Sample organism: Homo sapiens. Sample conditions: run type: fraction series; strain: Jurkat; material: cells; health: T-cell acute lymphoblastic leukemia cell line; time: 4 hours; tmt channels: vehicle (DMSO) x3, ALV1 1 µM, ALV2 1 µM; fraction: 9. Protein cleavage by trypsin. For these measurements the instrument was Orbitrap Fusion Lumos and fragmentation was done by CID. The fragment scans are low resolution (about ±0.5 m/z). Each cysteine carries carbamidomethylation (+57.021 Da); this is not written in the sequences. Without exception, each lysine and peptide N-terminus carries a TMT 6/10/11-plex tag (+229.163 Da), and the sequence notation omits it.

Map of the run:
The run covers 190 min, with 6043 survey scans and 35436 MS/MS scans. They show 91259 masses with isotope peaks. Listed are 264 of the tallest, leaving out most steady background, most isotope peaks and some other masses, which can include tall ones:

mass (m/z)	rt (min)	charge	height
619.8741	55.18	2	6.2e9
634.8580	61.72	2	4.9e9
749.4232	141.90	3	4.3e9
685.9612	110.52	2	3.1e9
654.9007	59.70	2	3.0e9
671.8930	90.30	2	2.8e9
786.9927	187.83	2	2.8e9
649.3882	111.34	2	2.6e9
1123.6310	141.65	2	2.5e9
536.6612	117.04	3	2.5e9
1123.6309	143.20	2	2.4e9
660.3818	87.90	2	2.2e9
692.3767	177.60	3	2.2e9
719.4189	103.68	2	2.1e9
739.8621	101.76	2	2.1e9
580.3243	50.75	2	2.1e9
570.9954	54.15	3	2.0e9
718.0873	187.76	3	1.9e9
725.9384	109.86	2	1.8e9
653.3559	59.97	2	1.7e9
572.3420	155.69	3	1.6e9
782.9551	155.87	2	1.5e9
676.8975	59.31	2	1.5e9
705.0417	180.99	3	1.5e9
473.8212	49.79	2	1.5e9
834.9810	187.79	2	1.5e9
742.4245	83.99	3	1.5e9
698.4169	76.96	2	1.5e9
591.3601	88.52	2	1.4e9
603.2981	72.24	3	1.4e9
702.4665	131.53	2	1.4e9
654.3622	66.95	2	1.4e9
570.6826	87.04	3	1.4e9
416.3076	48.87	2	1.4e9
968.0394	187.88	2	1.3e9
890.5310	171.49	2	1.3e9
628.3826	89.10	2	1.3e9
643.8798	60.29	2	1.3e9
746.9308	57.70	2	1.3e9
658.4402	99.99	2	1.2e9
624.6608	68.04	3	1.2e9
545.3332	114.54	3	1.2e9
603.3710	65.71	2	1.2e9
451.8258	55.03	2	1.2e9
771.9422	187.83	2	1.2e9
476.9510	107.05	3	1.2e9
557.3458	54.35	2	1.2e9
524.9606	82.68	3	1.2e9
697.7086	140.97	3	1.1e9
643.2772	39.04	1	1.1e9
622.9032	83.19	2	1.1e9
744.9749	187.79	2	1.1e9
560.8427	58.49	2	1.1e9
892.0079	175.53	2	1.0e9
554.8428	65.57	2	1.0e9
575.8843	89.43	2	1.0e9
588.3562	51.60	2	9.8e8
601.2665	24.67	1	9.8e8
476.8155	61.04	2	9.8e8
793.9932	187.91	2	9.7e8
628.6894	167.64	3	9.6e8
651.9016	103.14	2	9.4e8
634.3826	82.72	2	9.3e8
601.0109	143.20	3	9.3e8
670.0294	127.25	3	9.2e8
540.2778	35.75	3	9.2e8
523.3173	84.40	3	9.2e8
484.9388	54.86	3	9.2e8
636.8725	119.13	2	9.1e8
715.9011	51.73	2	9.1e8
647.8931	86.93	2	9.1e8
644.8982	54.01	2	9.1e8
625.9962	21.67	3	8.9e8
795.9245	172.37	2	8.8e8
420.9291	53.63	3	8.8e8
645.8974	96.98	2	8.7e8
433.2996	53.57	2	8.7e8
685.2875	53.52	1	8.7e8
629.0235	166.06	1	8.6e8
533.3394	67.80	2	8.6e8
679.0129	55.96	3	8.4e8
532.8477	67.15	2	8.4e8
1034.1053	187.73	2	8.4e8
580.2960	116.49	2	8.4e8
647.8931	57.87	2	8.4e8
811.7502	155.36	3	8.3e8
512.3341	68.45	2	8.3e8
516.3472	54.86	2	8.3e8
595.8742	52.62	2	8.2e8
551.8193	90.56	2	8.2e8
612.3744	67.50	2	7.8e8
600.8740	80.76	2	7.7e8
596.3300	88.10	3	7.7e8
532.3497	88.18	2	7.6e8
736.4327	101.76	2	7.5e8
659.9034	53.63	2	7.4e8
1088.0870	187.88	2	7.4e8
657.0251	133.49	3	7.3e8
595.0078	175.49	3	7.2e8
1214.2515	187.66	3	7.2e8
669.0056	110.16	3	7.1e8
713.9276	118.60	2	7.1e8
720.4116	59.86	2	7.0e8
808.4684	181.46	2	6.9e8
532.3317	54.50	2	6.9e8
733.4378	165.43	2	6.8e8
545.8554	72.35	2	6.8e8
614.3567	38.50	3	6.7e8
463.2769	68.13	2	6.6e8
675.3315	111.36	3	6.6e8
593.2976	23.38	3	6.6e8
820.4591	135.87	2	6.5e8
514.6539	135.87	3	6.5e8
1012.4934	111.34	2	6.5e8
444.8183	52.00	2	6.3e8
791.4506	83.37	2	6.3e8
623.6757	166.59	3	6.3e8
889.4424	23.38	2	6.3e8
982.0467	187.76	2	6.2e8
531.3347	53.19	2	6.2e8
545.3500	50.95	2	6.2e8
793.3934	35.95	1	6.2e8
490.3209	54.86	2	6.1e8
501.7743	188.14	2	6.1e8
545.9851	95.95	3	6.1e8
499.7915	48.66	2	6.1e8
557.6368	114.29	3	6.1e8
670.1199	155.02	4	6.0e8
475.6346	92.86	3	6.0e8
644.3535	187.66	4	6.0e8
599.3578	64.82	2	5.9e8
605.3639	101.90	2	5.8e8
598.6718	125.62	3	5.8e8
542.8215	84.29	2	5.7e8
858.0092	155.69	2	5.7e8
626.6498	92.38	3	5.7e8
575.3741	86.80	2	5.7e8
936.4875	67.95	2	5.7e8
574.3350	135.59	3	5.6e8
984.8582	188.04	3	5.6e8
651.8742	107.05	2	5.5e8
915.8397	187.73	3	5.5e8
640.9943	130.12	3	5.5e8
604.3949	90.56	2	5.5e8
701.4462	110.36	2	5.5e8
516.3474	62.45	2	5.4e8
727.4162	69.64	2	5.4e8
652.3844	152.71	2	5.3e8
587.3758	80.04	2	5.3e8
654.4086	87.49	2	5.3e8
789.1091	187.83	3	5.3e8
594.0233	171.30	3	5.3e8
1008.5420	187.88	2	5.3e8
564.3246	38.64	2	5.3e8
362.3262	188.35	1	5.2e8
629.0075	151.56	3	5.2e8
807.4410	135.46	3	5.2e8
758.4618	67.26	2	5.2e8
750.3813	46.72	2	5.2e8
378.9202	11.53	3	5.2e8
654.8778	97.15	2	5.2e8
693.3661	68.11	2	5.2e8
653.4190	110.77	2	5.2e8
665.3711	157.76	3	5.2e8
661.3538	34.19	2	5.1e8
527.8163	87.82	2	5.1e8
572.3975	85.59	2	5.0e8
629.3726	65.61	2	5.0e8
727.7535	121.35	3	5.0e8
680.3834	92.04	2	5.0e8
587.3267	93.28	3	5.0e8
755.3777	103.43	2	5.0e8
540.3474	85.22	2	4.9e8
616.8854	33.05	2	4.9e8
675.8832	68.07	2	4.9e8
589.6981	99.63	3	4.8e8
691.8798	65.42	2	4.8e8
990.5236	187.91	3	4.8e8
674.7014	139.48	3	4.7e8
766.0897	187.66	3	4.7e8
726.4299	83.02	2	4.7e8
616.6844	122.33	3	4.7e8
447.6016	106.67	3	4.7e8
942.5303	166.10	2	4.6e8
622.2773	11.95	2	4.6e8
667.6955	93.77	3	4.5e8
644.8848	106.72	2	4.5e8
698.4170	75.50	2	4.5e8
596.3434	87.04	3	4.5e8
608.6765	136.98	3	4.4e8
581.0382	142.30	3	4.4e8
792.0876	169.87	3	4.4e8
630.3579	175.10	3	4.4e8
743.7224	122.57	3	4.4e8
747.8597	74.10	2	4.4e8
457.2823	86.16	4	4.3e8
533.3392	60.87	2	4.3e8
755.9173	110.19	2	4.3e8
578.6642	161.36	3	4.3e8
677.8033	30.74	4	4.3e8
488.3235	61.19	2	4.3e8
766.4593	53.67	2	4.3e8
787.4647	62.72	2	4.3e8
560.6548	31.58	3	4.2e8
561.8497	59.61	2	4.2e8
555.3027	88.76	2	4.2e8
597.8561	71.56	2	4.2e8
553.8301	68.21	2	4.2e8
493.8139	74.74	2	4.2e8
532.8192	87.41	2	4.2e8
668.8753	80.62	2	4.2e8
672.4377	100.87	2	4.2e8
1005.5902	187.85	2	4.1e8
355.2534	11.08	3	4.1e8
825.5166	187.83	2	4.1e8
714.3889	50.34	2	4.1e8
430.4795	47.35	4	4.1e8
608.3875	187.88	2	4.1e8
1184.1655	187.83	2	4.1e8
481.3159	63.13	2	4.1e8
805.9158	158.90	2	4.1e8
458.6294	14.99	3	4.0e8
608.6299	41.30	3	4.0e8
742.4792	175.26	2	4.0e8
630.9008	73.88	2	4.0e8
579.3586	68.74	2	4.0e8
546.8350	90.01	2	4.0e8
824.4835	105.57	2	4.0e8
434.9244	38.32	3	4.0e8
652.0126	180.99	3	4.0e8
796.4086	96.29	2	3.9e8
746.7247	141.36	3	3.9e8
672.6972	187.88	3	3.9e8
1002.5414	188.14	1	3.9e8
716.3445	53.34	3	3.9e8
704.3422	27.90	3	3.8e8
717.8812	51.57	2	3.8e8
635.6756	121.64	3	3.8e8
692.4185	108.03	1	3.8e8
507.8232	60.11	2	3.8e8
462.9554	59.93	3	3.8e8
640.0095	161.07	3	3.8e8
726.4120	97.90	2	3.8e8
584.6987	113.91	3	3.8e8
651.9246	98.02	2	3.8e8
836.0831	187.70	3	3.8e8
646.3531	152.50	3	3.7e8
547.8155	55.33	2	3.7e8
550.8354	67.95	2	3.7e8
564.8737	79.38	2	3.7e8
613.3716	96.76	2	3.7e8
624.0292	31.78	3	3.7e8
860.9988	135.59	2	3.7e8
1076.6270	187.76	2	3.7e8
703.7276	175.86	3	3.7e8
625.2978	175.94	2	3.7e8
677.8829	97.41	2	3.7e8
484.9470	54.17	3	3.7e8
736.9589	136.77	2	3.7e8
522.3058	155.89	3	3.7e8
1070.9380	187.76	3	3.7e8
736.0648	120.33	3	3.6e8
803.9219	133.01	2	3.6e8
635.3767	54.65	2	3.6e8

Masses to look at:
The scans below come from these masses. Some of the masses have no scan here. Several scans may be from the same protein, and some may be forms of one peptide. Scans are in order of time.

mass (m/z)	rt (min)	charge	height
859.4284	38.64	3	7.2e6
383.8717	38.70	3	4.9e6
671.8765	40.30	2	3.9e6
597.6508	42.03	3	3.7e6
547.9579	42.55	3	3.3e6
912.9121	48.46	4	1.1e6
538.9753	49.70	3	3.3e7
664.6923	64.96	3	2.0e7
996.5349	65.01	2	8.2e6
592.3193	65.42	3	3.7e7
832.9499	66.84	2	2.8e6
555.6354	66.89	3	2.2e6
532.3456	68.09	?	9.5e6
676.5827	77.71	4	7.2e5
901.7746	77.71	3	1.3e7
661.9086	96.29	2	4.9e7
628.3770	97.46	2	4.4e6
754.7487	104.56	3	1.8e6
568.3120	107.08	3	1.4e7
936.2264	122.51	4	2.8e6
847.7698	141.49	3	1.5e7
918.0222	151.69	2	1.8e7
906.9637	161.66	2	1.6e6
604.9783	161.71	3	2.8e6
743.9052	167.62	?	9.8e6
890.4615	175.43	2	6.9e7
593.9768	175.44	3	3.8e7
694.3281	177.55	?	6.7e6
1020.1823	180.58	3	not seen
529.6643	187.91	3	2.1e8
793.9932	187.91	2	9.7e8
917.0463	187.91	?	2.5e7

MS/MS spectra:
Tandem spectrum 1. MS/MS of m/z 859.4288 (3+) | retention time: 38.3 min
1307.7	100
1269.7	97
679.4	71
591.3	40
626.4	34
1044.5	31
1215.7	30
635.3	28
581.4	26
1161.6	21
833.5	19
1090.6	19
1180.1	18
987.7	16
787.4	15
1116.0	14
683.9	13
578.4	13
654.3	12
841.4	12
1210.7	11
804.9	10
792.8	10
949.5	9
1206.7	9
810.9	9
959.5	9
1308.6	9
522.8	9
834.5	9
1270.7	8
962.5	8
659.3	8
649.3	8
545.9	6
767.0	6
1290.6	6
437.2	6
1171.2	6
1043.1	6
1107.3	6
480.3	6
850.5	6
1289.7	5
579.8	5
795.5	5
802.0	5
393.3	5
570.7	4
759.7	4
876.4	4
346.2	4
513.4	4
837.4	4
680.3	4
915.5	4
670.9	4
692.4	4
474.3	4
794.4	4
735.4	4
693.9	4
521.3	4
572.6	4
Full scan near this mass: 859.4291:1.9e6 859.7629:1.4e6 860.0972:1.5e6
Marked peaks:
- y3 +QAQ, 346.2
- y4 +Q, 474.3
- y6 +GQ, 659.3
- y7 +Q, 787.4
- y8 +Q, 915.5
- y11 +PPT, 1210.7
- y12 +P, 1307.7
- b1 +Y, 393.3
- b3 +GQ, 578.4
- b4 +T, 679.4
- b6 +PG, 833.5
- b8 +PG, 987.7
- b9 +G, 1044.5
- b9(2+), 522.8
- b11 +PQ, 1269.7
- b11(2+), 635.3
- b12(2+) +P, 683.9
- b17(2+), 959.5
- b20(2+) +GQQ, 1116.0
- b21(2+) +Q, 1180.1
- b22(2+) +A, 1215.7
- y12-H2O, 1289.7
- y12-NH3, 1290.6
- b11-H2O(2+), 626.4
- b19-H2O(2+), 1043.1
- b20-H2O(2+), 1107.3
- b21-H2O(2+), 1171.2
- b22-H2O(2+), 1206.7
- b4 iso1, 680.3
- b6 iso1, 834.5
- b11 iso1, 1270.7
- y12 iso1, 1308.6
Leading candidate: YGQTPGPGGPQPPPTQQGQQQAQ - very high
Protein: Far upstream element-binding protein 2 (KHSRP, Q92945)

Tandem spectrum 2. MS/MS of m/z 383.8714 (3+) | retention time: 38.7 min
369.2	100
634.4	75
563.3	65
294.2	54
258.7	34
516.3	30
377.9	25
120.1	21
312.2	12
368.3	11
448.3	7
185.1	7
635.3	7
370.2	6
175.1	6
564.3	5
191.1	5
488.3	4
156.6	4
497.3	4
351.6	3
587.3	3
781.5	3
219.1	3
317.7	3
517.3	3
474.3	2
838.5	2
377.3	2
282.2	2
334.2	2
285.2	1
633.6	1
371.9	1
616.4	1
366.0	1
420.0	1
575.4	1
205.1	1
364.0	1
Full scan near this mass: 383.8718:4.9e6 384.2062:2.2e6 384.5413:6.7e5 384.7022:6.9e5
Marked peaks:
- y1 +R, 175.1
- y2 +H, 312.2
- y2(2+), 156.6
- y3 +G, 369.2
- y3(2+), 185.1
- y4 +F, 516.3
- y4(2+), 258.7
- y5 +A, 587.3
- y6(2+) +D, 351.6
- b1 +F, 377.3
- b2 +A, 448.3
- b3 +D, 563.3
- b4 +A, 634.4
- b4(2+), 317.7
- b5 +F, 781.5
- b6 +G, 838.5
- b7(2+) +H, 488.3
- y5(2+) or y2-H2O, 294.2
- prec-H2O(3+), 377.9
- F immonium, 120.1
- y3 iso1, 370.2
- y4 iso1, 517.3
- b3 iso1, 564.3
- b4 iso1, 635.3
Leading candidate: FADAFGHR - very high
Protein: Kelch repeat and BTB domain-containing protein 6 (KBTBD6, Q86V97)

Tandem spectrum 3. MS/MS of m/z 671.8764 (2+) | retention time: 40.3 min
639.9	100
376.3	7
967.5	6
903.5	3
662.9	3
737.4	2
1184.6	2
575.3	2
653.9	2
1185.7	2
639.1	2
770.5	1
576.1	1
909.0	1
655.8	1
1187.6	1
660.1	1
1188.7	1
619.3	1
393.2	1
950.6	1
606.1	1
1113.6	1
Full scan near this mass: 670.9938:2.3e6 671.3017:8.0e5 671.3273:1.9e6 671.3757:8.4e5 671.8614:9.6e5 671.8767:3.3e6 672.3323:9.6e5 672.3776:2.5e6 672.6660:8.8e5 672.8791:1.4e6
Marked peaks:
- y1 +K, 376.3
- y3 +QD, 619.3
- b6, 967.5
- prec-H2O(2+), 662.9
Leading candidate: YAM(ox)LQDK - high
Protein: Death domain-associated protein 6 (DAXX, Q9UER7)

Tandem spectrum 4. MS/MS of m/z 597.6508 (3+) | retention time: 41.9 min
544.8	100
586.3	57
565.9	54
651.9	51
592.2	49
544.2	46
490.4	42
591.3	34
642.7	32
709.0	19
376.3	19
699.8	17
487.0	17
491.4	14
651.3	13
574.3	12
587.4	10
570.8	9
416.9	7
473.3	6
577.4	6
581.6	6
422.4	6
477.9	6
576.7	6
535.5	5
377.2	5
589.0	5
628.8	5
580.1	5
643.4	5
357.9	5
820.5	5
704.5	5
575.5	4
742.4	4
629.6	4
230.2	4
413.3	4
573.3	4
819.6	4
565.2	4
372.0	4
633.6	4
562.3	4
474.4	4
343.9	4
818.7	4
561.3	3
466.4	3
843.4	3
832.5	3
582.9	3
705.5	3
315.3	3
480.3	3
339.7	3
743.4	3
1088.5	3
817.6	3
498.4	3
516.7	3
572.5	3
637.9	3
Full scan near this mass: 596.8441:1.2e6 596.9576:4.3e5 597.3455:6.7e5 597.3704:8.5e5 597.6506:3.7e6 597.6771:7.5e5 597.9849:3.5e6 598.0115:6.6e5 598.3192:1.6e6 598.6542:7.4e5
Marked peaks:
- y1 +K, 376.3
- y2 +N, 490.4
- y3 +T, 591.3
- y4 +L, 704.5
- y5 +D, 819.6
- b4, 742.4
- b5 +T, 843.4
- b5(2+), 422.4
- b6(2+) +E, 487.0
- b7(2+) +D, 544.2
- b9(2+) +LT, 651.3
- y3-NH3, 574.3
- b10-H2O(2+) or b10-NH3(2+), 699.8
- y1 iso1, 377.2
- y2 iso1, 491.4
- y3-NH3 iso1, 575.5
Leading candidate: HM(ox)DITEDLTNK - very high
Protein: Nucleosome-remodeling factor subunit BPTF (BPTF, Q12830)

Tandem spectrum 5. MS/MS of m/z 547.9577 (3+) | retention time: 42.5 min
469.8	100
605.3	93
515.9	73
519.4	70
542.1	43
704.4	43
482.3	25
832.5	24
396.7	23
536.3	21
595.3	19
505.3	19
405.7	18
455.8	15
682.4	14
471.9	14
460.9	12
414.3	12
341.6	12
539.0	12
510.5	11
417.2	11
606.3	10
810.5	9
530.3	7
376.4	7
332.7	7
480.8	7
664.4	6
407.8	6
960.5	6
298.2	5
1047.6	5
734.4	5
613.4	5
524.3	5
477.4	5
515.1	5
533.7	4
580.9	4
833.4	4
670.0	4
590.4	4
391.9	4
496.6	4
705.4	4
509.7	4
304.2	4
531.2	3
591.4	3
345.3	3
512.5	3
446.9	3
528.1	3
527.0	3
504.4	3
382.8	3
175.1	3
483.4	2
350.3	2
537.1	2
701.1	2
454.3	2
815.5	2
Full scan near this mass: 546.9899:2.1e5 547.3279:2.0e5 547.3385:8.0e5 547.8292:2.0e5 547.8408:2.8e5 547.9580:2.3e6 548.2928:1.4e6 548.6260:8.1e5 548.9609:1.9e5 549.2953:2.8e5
Marked peaks:
- y1 +R, 175.1
- y2 +E, 304.2
- y5 +GML, 605.3
- y6 +V, 704.4
- y7 +Q, 832.5
- y8 +Q, 960.5
- y8(2+), 480.8
- y9 +S, 1047.6
- y9(2+), 524.3
- y10(2+) +L, 580.9
- b1 +D, 345.3
- b2 +H, 482.3
- b3 +L, 595.3
- b3(2+), 298.2
- b4 +S, 682.4
- b4(2+), 341.6
- b5 +Q, 810.5
- b5(2+), 405.7
- b6(2+) +Q, 469.8
- b7(2+) +V, 519.4
- b9(2+) +GM, 613.4
- b10(2+) +L, 670.0
- b11(2+) +E, 734.4
- y4-H2O, 530.3
- y7-NH3, 815.5
- y8-H2O(2+), 471.9
- b4-H2O, 664.4
- b5-H2O(2+), 396.7
- b6-H2O(2+), 460.9
- b7-H2O(2+), 510.5
- b8-H2O(2+), 539.0
- a2, 454.3
- y3 or y7(2+), 417.2
- prec-H2O(3+), 542.1
- b2 iso1, 483.4
- y4-H2O iso1, 531.2
- y5 iso1, 606.3
- y6 iso1, 705.4
- y7 iso1, 833.4
Leading candidate: DHLSQQVGMLER - very high
Protein: FYVE and coiled-coil domain-containing protein 1 (FYCO1, Q9BQS8)

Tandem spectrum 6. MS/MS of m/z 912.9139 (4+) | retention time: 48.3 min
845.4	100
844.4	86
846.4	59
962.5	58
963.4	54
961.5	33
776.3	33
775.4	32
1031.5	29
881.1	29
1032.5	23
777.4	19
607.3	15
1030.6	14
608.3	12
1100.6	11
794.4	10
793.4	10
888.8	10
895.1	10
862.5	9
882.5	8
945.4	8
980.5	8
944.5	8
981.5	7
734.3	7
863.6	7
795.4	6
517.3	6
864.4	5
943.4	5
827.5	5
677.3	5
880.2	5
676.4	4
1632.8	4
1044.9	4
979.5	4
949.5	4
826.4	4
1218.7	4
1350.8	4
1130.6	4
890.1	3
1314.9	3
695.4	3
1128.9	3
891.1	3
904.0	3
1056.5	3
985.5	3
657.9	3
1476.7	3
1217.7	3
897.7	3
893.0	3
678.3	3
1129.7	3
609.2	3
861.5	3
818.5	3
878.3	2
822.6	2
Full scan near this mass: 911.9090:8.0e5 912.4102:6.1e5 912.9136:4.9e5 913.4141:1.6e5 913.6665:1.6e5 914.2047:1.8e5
Marked peaks:
- y5, 517.3
- y6 +C, 677.3
- y7 +G, 734.3
- y8 +Q, 862.5
- y9 +S, 949.5
- y17(2+), 818.5
- y25(2+), 1218.7
- b10(2+), 607.3
- b11(2+) +T, 657.9
- b20(2+), 1100.6
- b26(2+), 1350.8
- y8-H2O, 844.4
- y8-NH3, 845.4
- a6, 775.4
- y6 iso1, 678.3
- y8-NH3 iso1, 846.4
Leading candidate: LQGTSSHSADTPEASLDSGEGPSGMASQGCPSASR - high
Protein: Death domain-associated protein 6 (DAXX, Q9UER7)

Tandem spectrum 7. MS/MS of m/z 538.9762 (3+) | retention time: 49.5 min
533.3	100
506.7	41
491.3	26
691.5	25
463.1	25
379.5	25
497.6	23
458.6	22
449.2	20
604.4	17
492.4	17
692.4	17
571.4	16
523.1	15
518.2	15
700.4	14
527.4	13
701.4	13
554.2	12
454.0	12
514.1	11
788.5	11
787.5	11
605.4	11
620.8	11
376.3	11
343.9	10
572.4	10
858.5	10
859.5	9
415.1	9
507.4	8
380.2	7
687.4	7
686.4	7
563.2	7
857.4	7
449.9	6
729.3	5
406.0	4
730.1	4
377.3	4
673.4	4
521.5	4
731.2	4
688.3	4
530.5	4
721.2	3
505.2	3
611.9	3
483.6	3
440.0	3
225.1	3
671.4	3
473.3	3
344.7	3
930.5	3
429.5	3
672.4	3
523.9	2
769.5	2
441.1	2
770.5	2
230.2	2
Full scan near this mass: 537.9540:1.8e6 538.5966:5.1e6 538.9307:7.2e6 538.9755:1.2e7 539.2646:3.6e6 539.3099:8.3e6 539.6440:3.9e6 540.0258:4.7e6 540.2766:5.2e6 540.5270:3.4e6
Marked peaks:
- y1 +K, 376.3
- y2 +D, 491.3
- y3 +I, 604.4
- y4 +S, 691.5
- y5(2+) +H, 415.1
- y6(2+) +S, 458.6
- y7(2+) +E, 523.1
- b3 +ILD, 571.4
- b4 +E, 700.4
- b5 +S, 787.5
- b6(2+) +H, 463.1
- b7(2+) +S, 506.7
- b9(2+) +ID, 620.8
- y2-H2O, 473.3
- b5-H2O, 769.5
- b6-H2O(2+), 454.0
- prec-H2O(3+), 533.3
Leading candidate: ILDESHSIDK - very high
Protein: Chromodomain-helicase-DNA-binding protein 8 (CHD8, Q9HCK8)

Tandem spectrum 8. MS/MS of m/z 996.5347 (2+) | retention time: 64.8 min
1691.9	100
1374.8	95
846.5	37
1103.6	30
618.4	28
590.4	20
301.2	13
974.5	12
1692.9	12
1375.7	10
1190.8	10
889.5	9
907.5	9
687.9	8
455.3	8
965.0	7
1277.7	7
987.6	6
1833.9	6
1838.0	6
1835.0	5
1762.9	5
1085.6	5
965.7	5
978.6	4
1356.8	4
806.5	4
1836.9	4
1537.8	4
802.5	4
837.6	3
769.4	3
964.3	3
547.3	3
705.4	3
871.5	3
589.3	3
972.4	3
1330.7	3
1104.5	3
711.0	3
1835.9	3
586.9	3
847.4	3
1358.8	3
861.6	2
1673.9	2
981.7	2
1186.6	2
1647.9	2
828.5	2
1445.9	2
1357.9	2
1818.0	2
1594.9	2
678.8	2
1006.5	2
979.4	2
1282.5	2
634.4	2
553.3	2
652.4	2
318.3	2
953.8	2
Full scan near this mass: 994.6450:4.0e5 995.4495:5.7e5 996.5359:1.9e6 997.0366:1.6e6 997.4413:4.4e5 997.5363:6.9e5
Marked peaks:
- y5, 547.3
- y6 +S, 634.4
- y7 +A, 705.4
- y8 +T, 806.5
- y9 +T, 907.5
- y10 +V, 1006.5
- y11 +P, 1103.6
- y12 +S, 1190.8
- y13 +S, 1277.7
- y14 +P, 1374.8
- y14(2+), 687.9
- y15 +Y, 1537.8
- y15(2+), 769.4
- y16 +G, 1594.9
- y17 +P, 1691.9
- y17(2+), 846.5
- b1 +A, 301.2
- b3 +PG, 455.3
- b4 +Y, 618.4
- b6 +PS, 802.5
- b7 +S, 889.5
- b10 +PVT, 1186.6
- b12 +TA, 1358.8
- b13 +S, 1445.9
- b17, 1818.0
- y12-H2O(2+), 586.9
- y14-H2O, 1356.8
- y17-H2O, 1673.9
- b7-H2O, 871.5
- a4, 590.4
- a7, 861.6
- a12, 1330.7
- prec-H2O(2+), 987.6
- y11 iso1, 1104.5
- y14-H2O iso1, 1357.9
- y14 iso1, 1375.7
- y17 iso1, 1692.9
Leading candidate: APGYPSSPVTTASGTTLR - very high
Protein: Chromodomain-helicase-DNA-binding protein 8 (CHD8, Q9HCK8)

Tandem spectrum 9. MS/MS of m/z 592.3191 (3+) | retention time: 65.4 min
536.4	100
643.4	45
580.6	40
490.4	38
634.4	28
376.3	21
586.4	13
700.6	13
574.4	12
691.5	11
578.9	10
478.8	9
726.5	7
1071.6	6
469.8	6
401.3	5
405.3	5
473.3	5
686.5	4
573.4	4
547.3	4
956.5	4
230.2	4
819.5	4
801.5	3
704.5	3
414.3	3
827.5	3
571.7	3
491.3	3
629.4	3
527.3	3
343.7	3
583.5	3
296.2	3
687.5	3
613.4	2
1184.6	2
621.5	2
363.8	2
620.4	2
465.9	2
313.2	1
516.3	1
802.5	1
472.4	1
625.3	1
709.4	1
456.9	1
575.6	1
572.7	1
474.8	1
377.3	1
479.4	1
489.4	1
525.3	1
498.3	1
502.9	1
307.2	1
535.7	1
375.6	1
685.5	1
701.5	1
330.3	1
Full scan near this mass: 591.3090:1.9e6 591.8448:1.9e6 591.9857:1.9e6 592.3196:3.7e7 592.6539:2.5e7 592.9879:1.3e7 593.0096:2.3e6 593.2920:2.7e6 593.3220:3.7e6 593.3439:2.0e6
Relative to scan 4, the neutral mass is about 16.00 Da lighter. Shared peaks include that scan's y1, y2, y4 and y5. Moved by the same mass, divided by the ion's charge: scan 4's b4 to 726.5, b5 to 827.5, b5(2+) to 414.3, b6(2+) to 478.8, b7(2+) to 536.4.
Marked peaks:
- y1 +K, 376.3
- y2 +N, 490.4
- y3(2+) +T, 296.2
- y4 +L, 704.5
- y5 +D, 819.5
- b3 +HMD, 613.4
- b4 +I, 726.5
- b4(2+), 363.8
- b5 +T, 827.5
- b5(2+), 414.3
- b6 +E, 956.5
- b6(2+), 478.8
- b7 +D, 1071.6
- b7(2+), 536.4
- b8 +L, 1184.6
- b9(2+) +T, 643.4
- b10(2+) +N, 700.6
- y2-NH3, 473.3
- y3-NH3, 574.4
- y4-H2O, 686.5
- y5-H2O, 801.5
- y5-H2O(2+), 401.3
- b5-H2O(2+), 405.3
- b6-H2O(2+), 469.8
- b7-H2O(2+), 527.3
- b9-H2O(2+), 634.4
- b10-H2O(2+), 691.5
- prec-H2O(3+), 586.4
- y1 iso1, 377.3
- y2 iso1, 491.3
- y3-NH3 iso1, 575.6
- y5-H2O iso1, 802.5
Leading candidate: HMDITEDLTNK - very high
Protein: Nucleosome-remodeling factor subunit BPTF (BPTF, Q12830)

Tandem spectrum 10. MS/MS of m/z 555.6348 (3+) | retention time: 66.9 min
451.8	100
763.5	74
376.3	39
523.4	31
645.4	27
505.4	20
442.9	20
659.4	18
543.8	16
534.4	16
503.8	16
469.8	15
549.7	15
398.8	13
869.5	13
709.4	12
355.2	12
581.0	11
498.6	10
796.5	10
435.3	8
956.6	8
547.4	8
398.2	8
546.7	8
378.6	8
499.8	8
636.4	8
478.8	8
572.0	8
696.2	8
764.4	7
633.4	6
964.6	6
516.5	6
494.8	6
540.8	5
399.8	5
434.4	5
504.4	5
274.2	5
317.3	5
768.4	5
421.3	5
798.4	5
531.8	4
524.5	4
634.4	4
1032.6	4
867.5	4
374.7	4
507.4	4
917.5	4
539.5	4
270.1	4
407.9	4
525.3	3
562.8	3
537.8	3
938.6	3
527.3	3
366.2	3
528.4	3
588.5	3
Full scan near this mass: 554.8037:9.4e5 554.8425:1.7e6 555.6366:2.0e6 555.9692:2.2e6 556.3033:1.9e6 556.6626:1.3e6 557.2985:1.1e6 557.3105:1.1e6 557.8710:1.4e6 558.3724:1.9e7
Marked peaks:
- y1 +K, 376.3
- y2 +M(ox), 523.4
- y3 +W, 709.4
- y3(2+), 355.2
- y4 +S, 796.5
- y4(2+), 398.8
- y6(2+) +PL, 503.8
- b3 +HEY, 659.4
- b5 +PL, 869.5
- b5(2+), 435.3
- b6 +S, 956.6
- b6(2+), 478.8
- b7(2+) +W, 572.0
- b8(2+) +M(ox), 645.4
- y2-H2O, 505.4
- b6-H2O, 938.6
- b6-H2O(2+), 469.8
- prec-H2O(3+), 549.7
- y2 iso1, 524.5
Leading candidate: HEYPLSWM(ox)K - very high
Protein: NAD-dependent protein deacetylase sirtuin-2 (SIRT2, Q8IXJ6)

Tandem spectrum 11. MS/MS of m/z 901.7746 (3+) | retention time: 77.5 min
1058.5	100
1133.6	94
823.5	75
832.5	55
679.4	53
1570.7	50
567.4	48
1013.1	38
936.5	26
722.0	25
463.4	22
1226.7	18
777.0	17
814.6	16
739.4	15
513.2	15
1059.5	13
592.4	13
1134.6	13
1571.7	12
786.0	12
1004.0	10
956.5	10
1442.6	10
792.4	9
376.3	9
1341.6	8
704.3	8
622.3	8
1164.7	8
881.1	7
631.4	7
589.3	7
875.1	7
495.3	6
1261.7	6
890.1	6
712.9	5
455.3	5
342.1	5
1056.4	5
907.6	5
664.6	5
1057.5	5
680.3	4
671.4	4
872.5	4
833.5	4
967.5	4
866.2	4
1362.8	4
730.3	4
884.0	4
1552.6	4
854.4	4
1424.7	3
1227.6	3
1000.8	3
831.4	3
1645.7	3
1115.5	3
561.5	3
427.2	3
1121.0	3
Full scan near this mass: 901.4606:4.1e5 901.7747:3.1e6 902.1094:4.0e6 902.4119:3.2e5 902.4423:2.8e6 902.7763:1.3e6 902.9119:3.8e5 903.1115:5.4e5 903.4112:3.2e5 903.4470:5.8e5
Marked peaks:
- y1 +K, 376.3
- y2 +S, 463.4
- y3 +E, 592.4
- y4 +S, 679.4
- y5 +I, 792.4
- y6 +D, 907.6
- y8 +PE, 1133.6
- y8(2+), 567.4
- y9 +Q, 1261.7
- y9(2+), 631.4
- y10 +T, 1362.8
- y11(2+) +D, 739.4
- y13 +PA, 1645.7
- y13(2+), 823.5
- y15(2+) +PE, 936.5
- y16(2+) +Q, 1000.8
- b3 +MEV, 589.3
- b4 +D, 704.3
- b5 +Q, 832.5
- b7 +PE, 1058.5
- b9 +PA, 1226.7
- b10 +D, 1341.6
- b10(2+), 671.4
- b11 +T, 1442.6
- b11(2+), 722.0
- b12 +Q, 1570.7
- b12(2+), 786.0
- b15(2+) +PED, 956.5
- b16(2+) +I, 1013.1
- b18(2+) +SE, 1121.0
- b19(2+) +S, 1164.7
- y11-H2O(2+), 730.3
- y13-H2O(2+), 814.6
- b11-H2O, 1424.7
- b11-H2O(2+), 712.9
- b12-H2O(2+), 777.0
- b14-H2O(2+), 890.1
- b16-H2O(2+), 1004.0
- a3, 561.5
- y4 iso1, 680.3
- b5 iso1, 833.5
- b7 iso1, 1059.5
- y8 iso1, 1134.6
- b9 iso1, 1227.6
- b12 iso1, 1571.7
Leading candidate: MEVDQPEPADTQPEDISESK - very high
Protein: Histone acetyltransferase p300 (EP300, Q09472)

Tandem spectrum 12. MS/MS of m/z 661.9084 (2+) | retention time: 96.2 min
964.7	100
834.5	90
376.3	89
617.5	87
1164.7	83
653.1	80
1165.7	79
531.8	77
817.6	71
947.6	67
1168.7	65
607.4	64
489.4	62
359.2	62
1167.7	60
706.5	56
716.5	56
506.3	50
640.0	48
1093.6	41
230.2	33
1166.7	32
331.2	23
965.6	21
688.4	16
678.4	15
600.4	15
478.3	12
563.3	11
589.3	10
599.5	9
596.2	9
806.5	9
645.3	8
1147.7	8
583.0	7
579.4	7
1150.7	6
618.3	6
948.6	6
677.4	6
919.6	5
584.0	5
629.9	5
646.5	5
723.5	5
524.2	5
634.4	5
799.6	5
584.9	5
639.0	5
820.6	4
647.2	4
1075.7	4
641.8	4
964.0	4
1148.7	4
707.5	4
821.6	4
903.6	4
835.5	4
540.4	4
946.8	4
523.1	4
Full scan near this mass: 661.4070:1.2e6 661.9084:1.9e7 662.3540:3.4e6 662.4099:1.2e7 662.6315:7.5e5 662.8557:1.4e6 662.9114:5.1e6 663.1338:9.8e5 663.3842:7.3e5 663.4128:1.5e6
Marked peaks:
- y1 +K, 376.3
- y2 +I, 489.4
- y3 +Q, 617.5
- y4 +V, 716.5
- y5 +T, 817.6
- y6 +F, 964.7
- b1 +E, 359.2
- b2 +F, 506.3
- b3 +T, 607.4
- b4 +V, 706.5
- b5 +Q, 834.5
- b6 +I, 947.6
- y3-H2O, 599.5
- y3-NH3, 600.4
- y5-H2O, 799.6
- b3-H2O, 589.3
- b4-H2O, 688.4
- a1, 331.2
- a2, 478.3
- a3, 579.4
- a4, 678.4
- a5, 806.5
- a6, 919.6
- prec-H2O(2+), 653.1
- y3 iso1, 618.3
- b4 iso1, 707.5
- b5 iso1, 835.5
- b6 iso1, 948.6
- y6 iso1, 965.6
Leading candidate: EFTVQIK - very high
Protein: Chromodomain-helicase-DNA-binding protein 8 (CHD8, Q9HCK8)

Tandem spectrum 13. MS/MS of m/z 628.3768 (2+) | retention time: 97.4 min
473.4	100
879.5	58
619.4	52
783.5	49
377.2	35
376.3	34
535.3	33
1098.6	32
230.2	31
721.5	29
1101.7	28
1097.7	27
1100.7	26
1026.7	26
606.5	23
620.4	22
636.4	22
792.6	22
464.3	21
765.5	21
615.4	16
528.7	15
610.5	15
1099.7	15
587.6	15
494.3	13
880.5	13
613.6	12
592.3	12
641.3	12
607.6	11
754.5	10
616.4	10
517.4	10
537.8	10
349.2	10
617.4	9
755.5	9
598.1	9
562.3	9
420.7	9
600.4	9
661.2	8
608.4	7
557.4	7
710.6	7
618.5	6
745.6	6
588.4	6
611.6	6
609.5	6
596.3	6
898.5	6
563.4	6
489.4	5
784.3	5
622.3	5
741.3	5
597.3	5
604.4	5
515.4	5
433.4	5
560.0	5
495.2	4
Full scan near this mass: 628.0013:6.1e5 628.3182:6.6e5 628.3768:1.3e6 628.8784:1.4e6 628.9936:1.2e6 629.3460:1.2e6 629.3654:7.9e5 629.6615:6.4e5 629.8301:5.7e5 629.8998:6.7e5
Marked peaks:
- y1 +K, 376.3
- y2 +P, 473.4
- y3 +F, 620.4
- y4 +T, 721.5
- y5 +A, 792.6
- y6 +S, 879.5
- b1 +F, 377.2
- b2 +S, 464.3
- b3 +A, 535.3
- b4 +T, 636.4
- b5 +F, 783.5
- b3-H2O, 517.4
- b5-H2O, 765.5
- a1, 349.2
- prec-H2O(2+), 619.4
- b5 iso1, 784.3
Leading candidate: FSATFPK - very high
Protein: ATP-dependent RNA helicase DDX3X (DDX3X, O00571) (or a close relative)

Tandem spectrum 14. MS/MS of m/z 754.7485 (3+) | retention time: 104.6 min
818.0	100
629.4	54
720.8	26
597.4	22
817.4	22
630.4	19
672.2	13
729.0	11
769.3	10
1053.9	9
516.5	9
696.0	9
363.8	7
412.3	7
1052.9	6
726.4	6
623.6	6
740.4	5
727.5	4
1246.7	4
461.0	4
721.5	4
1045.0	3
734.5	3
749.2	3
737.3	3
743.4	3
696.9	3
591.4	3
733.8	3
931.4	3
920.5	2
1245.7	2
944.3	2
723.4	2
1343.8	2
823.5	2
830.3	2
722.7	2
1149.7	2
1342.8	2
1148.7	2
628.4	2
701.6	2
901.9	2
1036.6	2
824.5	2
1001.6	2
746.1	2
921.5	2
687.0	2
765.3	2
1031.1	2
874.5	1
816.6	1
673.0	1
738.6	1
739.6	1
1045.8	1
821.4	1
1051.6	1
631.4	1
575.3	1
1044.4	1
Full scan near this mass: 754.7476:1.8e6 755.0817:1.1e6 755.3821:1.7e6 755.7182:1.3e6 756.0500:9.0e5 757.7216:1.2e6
Marked peaks:
- y13, 1245.7
- y13(2+), 623.6
- y14(2+) +P, 672.2
- y15(2+) +P, 720.8
- y16(2+) +P, 769.3
- b4, 629.4
- b5 +P, 726.4
- b7 +PP, 920.5
- b10-H2O(2+), 597.4
- b4 iso1, 630.4
- b7 iso1, 921.5
Leading candidate: CAPAPPPPPPPPTSGPIGGLR - high
Protein: Nucleosome-remodeling factor subunit BPTF (BPTF, Q12830)

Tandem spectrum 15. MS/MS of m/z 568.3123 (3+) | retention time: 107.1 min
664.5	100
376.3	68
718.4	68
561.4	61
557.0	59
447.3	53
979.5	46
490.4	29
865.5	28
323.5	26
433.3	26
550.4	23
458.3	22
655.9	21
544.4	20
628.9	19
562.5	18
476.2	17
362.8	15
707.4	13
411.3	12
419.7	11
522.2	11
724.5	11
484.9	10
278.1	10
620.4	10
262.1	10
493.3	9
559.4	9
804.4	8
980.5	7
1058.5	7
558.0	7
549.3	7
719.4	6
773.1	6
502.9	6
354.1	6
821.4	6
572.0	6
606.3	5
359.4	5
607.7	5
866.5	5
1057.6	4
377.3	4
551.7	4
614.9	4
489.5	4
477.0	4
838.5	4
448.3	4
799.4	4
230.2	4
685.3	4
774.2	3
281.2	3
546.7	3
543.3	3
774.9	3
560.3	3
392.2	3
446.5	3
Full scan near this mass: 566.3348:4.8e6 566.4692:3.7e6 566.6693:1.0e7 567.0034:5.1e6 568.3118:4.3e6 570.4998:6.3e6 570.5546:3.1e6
Marked peaks:
- y1 +K, 376.3
- y2 +A, 447.3
- y3 +N, 561.4
- y3(2+), 281.2
- y4 +Y, 724.5
- y4(2+), 362.8
- y5 +N, 838.5
- y5(2+), 419.7
- y6(2+) +F, 493.3
- b2 +EV, 458.3
- b4 +PY, 718.4
- b5 +F, 865.5
- b5(2+), 433.3
- b6 +N, 979.5
- b6(2+), 490.4
- b8(2+) +YN, 628.9
- b9(2+) +A, 664.5
- y3-NH3, 544.4
- y4-NH3, 707.4
- y5-NH3, 821.4
- y1 iso1, 377.3
- y2 iso1, 448.3
- y3 iso1, 562.5
- b4 iso1, 719.4
- b5 iso1, 866.5
- b6 iso1, 980.5
Leading candidate: EVPYFNYNAK - very high
Protein: Nucleosome-remodeling factor subunit BPTF (BPTF, Q12830)

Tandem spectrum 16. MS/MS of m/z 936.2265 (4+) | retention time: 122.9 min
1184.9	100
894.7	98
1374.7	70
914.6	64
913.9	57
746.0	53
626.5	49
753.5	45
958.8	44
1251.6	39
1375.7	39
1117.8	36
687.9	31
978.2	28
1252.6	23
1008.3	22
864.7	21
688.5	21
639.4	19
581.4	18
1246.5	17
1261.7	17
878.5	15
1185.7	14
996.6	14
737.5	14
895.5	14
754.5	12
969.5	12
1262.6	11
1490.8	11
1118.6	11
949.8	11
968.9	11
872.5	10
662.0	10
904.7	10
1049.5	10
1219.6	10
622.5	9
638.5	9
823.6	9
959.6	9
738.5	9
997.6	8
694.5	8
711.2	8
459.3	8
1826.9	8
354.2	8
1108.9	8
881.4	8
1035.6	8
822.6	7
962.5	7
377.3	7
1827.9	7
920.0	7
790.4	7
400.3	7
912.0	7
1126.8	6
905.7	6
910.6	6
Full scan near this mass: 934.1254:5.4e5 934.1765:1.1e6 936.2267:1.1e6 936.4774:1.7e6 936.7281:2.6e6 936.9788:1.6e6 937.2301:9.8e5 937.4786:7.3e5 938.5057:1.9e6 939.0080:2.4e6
Marked peaks:
- y3 +QPR, 400.3
- y6 +PQQ, 753.5
- y6(2+), 377.3
- y7 +Q, 881.4
- y8 +D, 996.6
- y11 +PSA, 1251.6
- y11(2+), 626.5
- y12(2+) +A, 662.0
- y14 +PA, 1490.8
- y14(2+), 746.0
- y17(2+) +PSL, 894.7
- y18(2+) +Q, 958.8
- y19(2+) +V, 1008.3
- y22(2+) +PQQ, 1184.9
- b2 +QT, 459.3
- b4 +PT(ph), 737.5
- b9, 1261.7
- b10 +L, 1374.7
- b14, 1826.9
- b21(2+), 1246.5
- y18-H2O(2+), 949.8
- b8-H3PO4, 1035.6
- b18-H2O(2+), 1117.8
- b4-H3PO4 or y5-NH3, 639.4
- prec-H3PO4(4+), 912.0
- y6 iso1, 754.5
- y8 iso1, 997.6
- y11 iso1, 1252.6
- b9 iso1, 1262.6
- b10 iso1, 1375.7
- b14 iso1, 1827.9
Leading candidate: QTPT(ph)PPTTQLPQQVQPSLPAAPSADQPQQQPR - very low; alternatively QTPTPPT(ph)TQLPQQVQPSLPAAPSADQPQQQPR - very low; alternatively QTPTPPTT(ph)QLPQQVQPSLPAAPSADQPQQQPR - very low; alternatively QT(ph)PTPPTTQLPQQVQPSLPAAPSADQPQQQPR - very low
Protein: Histone acetyltransferase p300 (EP300, Q09472)

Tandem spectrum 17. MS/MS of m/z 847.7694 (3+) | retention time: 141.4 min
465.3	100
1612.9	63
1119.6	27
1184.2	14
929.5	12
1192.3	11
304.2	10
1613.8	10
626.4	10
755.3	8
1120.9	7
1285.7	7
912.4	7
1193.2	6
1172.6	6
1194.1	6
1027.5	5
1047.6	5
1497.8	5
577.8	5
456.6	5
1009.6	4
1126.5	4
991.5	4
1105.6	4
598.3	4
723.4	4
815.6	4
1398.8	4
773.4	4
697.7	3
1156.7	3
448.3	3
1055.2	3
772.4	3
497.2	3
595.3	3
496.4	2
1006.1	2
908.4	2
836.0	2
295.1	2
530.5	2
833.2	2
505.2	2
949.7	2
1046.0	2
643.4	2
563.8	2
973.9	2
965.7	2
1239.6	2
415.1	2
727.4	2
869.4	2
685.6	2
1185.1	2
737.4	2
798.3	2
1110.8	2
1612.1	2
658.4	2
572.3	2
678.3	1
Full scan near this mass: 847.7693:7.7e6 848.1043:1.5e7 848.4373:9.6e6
Marked peaks:
- y2 +ER, 304.2
- y4(2+) +RE, 295.1
- y7 +PNE, 929.5
- y7(2+), 465.3
- y17(2+), 1047.6
- b2 +AF, 448.3
- b3 +F, 595.3
- b4 +Q, 723.4
- b6 +QG, 908.4
- b7 +T, 1009.6
- b8 +Y, 1172.6
- b9 +L, 1285.7
- b10 +L, 1398.8
- b11 +V, 1497.8
- b12 +D, 1612.9
- b16(2+), 1055.2
- b17(2+) +E, 1119.6
- b18(2+) +E, 1184.2
- y8-NH3, 1027.5
- y9-NH3, 1126.5
- b7-H2O, 991.5
- b12 iso1, 1613.8
Leading candidate: AFFQQGTYLLVDPNEREER - very high
Protein: Exosome complex component RRP45 (EXOSC9, Q06265)

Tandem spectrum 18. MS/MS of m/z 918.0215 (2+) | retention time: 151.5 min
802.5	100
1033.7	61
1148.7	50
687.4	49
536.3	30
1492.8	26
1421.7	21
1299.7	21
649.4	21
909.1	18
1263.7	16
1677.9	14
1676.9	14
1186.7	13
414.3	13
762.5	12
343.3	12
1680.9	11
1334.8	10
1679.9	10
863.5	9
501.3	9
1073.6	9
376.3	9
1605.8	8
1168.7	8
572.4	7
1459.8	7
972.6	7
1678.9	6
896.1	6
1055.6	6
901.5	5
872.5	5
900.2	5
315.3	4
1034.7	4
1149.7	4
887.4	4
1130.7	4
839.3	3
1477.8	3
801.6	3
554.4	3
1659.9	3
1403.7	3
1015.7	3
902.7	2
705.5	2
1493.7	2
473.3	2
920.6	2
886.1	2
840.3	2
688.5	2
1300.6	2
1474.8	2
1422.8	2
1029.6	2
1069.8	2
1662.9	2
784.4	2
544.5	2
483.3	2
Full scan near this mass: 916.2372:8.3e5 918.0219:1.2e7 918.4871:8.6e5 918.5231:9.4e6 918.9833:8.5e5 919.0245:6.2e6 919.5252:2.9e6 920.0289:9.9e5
Marked peaks:
- y1 +K, 376.3
- y2 +C, 536.3
- y3 +I, 649.4
- y4 +L, 762.5
- y5 +T, 863.5
- y6 +G, 920.6
- y7 +I, 1033.7
- y8 +D, 1148.7
- y9 +D, 1263.7
- y10 +A, 1334.8
- y11 +S, 1421.7
- y12 +A, 1492.8
- b1 +L, 343.3
- b2 +A, 414.3
- b3 +S, 501.3
- b4 +A, 572.4
- b5 +D, 687.4
- b6 +D, 802.5
- b8 +IG, 972.6
- b9 +T, 1073.6
- b10 +L, 1186.7
- b11 +I, 1299.7
- b12 +C, 1459.8
- y7-H2O, 1015.7
- y8-H2O, 1130.7
- y11-H2O, 1403.7
- y12-H2O, 1474.8
- b3-H2O, 483.3
- b4-H2O, 554.4
- b6-H2O, 784.4
- b9-H2O, 1055.6
- b10-H2O, 1168.7
- a1, 315.3
- a3, 473.3
- a4, 544.5
- prec-H2O(2+), 909.1
- b5 iso1, 688.5
- y7 iso1, 1034.7
- y8 iso1, 1149.7
- b11 iso1, 1300.6
- y11 iso1, 1422.8
- y12 iso1, 1493.7
Leading candidate: LASADDIGTLICK - very high
Protein: Nucleosome-remodeling factor subunit BPTF (BPTF, Q12830)

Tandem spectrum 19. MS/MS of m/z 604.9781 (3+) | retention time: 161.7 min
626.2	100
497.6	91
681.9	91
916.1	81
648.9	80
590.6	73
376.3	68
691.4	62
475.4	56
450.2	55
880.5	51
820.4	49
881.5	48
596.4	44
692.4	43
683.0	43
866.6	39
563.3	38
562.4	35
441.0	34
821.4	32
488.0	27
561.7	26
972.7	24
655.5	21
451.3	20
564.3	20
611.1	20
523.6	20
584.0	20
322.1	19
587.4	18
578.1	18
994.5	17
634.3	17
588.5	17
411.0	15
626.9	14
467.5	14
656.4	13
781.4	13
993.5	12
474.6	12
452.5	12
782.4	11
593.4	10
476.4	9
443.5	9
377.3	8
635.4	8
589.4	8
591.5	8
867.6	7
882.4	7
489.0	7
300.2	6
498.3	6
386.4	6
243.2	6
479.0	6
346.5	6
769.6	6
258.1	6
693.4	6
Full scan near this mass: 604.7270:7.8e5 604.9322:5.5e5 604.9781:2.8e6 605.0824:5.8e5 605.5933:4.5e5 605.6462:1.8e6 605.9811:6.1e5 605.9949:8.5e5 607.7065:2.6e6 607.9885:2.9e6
Marked peaks:
- y2 +M(ox)R, 322.1
- y3 +Q, 450.2
- y4 +L, 563.3
- y5 +A, 634.3
- y6 +G, 691.4
- y6(2+), 346.5
- y7 +E, 820.4
- y7(2+), 411.0
- y8(2+) +I, 467.5
- b4, 781.4
- b5 +V, 880.5
- b6 +I, 993.5
- b6(2+), 497.6
- b7(2+) +E, 561.7
- b8(2+) +G, 590.6
- b9(2+) +A, 626.2
- y3 iso1, 451.3
- y5 iso1, 635.4
- y7 iso1, 821.4
Leading candidate: YCLDVIEGALQM(ox)R - very high
Protein: Kelch repeat and BTB domain-containing protein 6 (KBTBD6, Q86V97) (or a close relative)

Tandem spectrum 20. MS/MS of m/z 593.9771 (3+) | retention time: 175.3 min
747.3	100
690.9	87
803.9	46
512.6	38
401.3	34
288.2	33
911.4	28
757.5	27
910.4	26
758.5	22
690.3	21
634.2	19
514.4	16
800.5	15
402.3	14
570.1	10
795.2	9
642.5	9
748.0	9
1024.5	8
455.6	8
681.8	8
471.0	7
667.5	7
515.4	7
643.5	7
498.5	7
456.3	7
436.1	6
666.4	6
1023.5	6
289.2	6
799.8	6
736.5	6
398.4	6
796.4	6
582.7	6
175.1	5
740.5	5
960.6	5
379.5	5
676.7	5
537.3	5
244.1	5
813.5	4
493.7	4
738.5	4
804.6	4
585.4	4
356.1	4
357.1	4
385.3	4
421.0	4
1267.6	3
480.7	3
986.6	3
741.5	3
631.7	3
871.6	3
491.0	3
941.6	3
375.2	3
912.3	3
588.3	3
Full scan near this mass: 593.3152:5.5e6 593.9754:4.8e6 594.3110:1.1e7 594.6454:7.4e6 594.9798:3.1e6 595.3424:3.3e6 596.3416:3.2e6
Marked peaks:
- y1 +R, 175.1
- y2 +L, 288.2
- y3 +L, 401.3
- y4 +I, 514.4
- y5 +Q, 642.5
- y6 +D, 757.5
- y6(2+), 379.5
- b2 +FC, 537.3
- b3 +E, 666.4
- b5 +ED, 910.4
- b6 +I, 1023.5
- b6(2+), 512.6
- b7(2+) +D, 570.1
- b8(2+) +Q, 634.2
- b9(2+) +I, 690.3
- b10(2+) +L, 747.3
- b11(2+) +L, 803.9
- y6-NH3, 740.5
- y4 iso1, 515.4
- y6-NH3 iso1, 741.5
Leading candidate: FCEEDIDQILLR - very high
Protein: Chromodomain-helicase-DNA-binding protein 8 (CHD8, Q9HCK8) (or a close relative)

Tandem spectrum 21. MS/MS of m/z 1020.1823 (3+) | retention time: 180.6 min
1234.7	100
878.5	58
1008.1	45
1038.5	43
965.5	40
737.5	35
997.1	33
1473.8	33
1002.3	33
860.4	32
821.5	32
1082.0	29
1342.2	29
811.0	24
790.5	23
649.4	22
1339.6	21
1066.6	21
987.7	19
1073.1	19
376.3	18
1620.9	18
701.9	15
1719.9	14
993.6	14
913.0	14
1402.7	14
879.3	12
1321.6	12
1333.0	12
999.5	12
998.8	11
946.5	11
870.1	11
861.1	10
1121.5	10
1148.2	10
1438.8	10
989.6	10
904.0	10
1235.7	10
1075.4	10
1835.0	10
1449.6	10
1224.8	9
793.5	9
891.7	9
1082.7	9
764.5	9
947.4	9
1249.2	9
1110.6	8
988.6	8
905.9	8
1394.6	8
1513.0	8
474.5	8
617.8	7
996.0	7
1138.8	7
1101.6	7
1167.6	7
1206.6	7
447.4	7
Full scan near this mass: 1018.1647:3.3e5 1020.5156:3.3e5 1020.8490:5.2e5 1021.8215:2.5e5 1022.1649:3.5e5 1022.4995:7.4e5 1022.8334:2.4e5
Marked peaks:
- y1 +K, 376.3
- y2 +A, 447.4
- y4 +SD, 649.4
- y5 +D, 764.5
- y6 +G, 821.5
- y7 +G, 878.5
- y8 +S, 965.5
- y9 +T, 1066.6
- y10 +T, 1167.6
- y12 +DG, 1339.6
- y13 +V, 1438.8
- y14(2+) +F, 793.5
- y17(2+) +PAA, 913.0
- b5, 790.5
- b6 +T, 891.7
- b8 +DD, 1121.5
- b9 +L, 1234.7
- b9(2+), 617.8
- b11 +PA, 1402.7
- b11(2+), 701.9
- b12 +A, 1473.8
- b12(2+), 737.5
- b13 +F, 1620.9
- b13(2+), 811.0
- b14 +V, 1719.9
- b14(2+), 860.4
- b15 +D, 1835.0
- b16(2+) +G, 946.5
- b17(2+) +T, 997.1
- b21(2+), 1148.2
- b23(2+) +DS, 1249.2
- b25(2+) +DA, 1342.2
- y11-H2O, 1206.6
- y12-H2O, 1321.6
- y17-H2O(2+), 904.0
- b7-NH3, 989.6
- b18-H2O(2+), 1038.5
- b19-H2O(2+), 1082.0
- b20-H2O(2+), 1110.6
- y7 iso1, 879.3
- b9 iso1, 1235.7
Leading candidate: VYQAVTDDLPAAFVDGTTSGGDSDAK - very high
Protein: Repulsive guidance molecule B (RGMB, Q6NW40)

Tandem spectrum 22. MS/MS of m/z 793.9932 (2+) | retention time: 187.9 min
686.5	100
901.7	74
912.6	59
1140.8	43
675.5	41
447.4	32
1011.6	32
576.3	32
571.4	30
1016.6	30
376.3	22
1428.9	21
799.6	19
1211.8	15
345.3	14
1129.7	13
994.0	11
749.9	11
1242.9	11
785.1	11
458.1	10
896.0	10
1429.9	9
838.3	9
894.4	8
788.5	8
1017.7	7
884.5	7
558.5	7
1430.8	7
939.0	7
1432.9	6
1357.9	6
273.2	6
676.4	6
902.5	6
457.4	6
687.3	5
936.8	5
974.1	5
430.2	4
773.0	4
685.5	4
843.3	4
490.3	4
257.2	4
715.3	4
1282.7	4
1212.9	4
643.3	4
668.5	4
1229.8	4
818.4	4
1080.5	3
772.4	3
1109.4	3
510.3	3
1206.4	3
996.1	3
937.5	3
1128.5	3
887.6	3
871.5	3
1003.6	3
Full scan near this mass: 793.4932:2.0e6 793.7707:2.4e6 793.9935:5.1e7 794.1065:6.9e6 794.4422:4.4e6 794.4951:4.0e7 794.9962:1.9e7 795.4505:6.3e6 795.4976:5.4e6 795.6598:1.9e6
Marked peaks:
- y1 +K, 376.3
- y2 +A, 447.4
- y3 +E, 576.3
- y4 +V, 675.5
- y5 +L, 788.5
- y6 +L, 901.7
- y7 +D, 1016.6
- y8 +L, 1129.7
- y9 +L, 1242.9
- b1 +D, 345.3
- b3 +LL, 571.4
- b4 +D, 686.5
- b5 +L, 799.6
- b6 +L, 912.6
- b7 +V, 1011.6
- b8 +E, 1140.8
- b9 +A, 1211.8
- y3-H2O, 558.5
- b4-H2O, 668.5
- prec-H2O(2+), 785.1
- y4 iso1, 676.4
- y6 iso1, 902.5
- y7 iso1, 1017.7
- b9 iso1, 1212.9
Leading candidate: DLLDLLVEAK - very high
Protein: ATP-dependent RNA helicase DDX3X (DDX3X, O00571) (or a close relative)

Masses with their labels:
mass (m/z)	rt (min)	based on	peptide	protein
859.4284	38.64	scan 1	YGQTPGPGGPQPPPTQQGQQQAQ	KHSRP
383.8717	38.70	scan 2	FADAFGHR	KBTBD6
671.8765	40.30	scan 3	YAM(ox)LQDK	DAXX
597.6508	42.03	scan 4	HM(ox)DITEDLTNK	BPTF
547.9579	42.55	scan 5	DHLSQQVGMLER	FYCO1
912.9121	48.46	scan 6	LQGTSSHSADTPEASLDSGEGPSGMASQGCPSASR	DAXX
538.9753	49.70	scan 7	ILDESHSIDK	CHD8
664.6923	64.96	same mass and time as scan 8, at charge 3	APGYPSSPVTTASGTTLR	CHD8
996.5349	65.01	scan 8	APGYPSSPVTTASGTTLR	CHD8
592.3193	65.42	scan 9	HMDITEDLTNK	BPTF
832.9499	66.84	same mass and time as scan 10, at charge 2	HEYPLSWM(ox)K	SIRT2
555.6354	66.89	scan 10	HEYPLSWM(ox)K	SIRT2
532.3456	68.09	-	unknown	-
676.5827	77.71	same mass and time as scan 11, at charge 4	MEVDQPEPADTQPEDISESK	EP300
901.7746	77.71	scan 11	MEVDQPEPADTQPEDISESK	EP300
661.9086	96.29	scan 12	EFTVQIK	CHD8
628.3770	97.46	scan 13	FSATFPK	DDX3X (or a close relative)
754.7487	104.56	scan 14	CAPAPPPPPPPPTSGPIGGLR	BPTF
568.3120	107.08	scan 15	EVPYFNYNAK	BPTF
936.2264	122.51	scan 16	QTPT(ph)PPTTQLPQQVQPSLPAAPSADQPQQQPR (site uncertain)	EP300
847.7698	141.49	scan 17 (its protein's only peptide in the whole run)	AFFQQGTYLLVDPNEREER	EXOSC9 (rests on one peptide)
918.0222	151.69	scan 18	LASADDIGTLICK	BPTF
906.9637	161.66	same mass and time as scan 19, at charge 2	YCLDVIEGALQM(ox)R	KBTBD6 (or a close relative)
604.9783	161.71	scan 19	YCLDVIEGALQM(ox)R	KBTBD6 (or a close relative)
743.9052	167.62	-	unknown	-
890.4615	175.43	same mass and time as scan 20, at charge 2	FCEEDIDQILLR	CHD8 (or a close relative)
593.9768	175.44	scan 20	FCEEDIDQILLR	CHD8 (or a close relative)
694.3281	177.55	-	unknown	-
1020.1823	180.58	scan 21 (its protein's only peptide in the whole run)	VYQAVTDDLPAAFVDGTTSGGDSDAK	RGMB (rests on one peptide)
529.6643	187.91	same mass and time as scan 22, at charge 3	DLLDLLVEAK	DDX3X (or a close relative)
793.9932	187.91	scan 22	DLLDLLVEAK	DDX3X (or a close relative)
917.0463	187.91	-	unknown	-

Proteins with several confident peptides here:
- Scans 2 and 19: 2 peptides of Kelch repeat and BTB domain-containing protein 6 (KBTBD6, Q86V97). These scans cover residues 179-186 and 290-302 of its 674 residues. 1 of the peptides could also come from a close relative.
- Scans 3 and 6: 2 peptides of Death domain-associated protein 6 (DAXX, Q9UER7). These scans cover residues 379-385 and 398-432 of its 740 residues.
- Scans 4, 9, 14, 15 and 18: 4 peptides of Nucleosome-remodeling factor subunit BPTF (BPTF, Q12830). These scans cover residues 20-40, 530-540, 1346-1358 and 1865-1874 of its 3046 residues.
- Scans 7, 8, 12 and 20: 4 peptides of Chromodomain-helicase-DNA-binding protein 8 (CHD8, Q9HCK8). These scans cover residues 729-738, 1325-1336, 2250-2256 and 2513-2530 of its 2581 residues. 1 of the peptides could also come from a close relative.
- Scans 11 and 16: 2 peptides of Histone acetyltransferase p300 (EP300, Q09472). These scans cover residues 884-915 and 982-1001 of its 2414 residues.
- Scans 13 and 22: 2 peptides of ATP-dependent RNA helicase DDX3X (DDX3X, O00571). These scans cover residues 381-387 and 555-564 of its 662 residues. Each could also come from a close relative.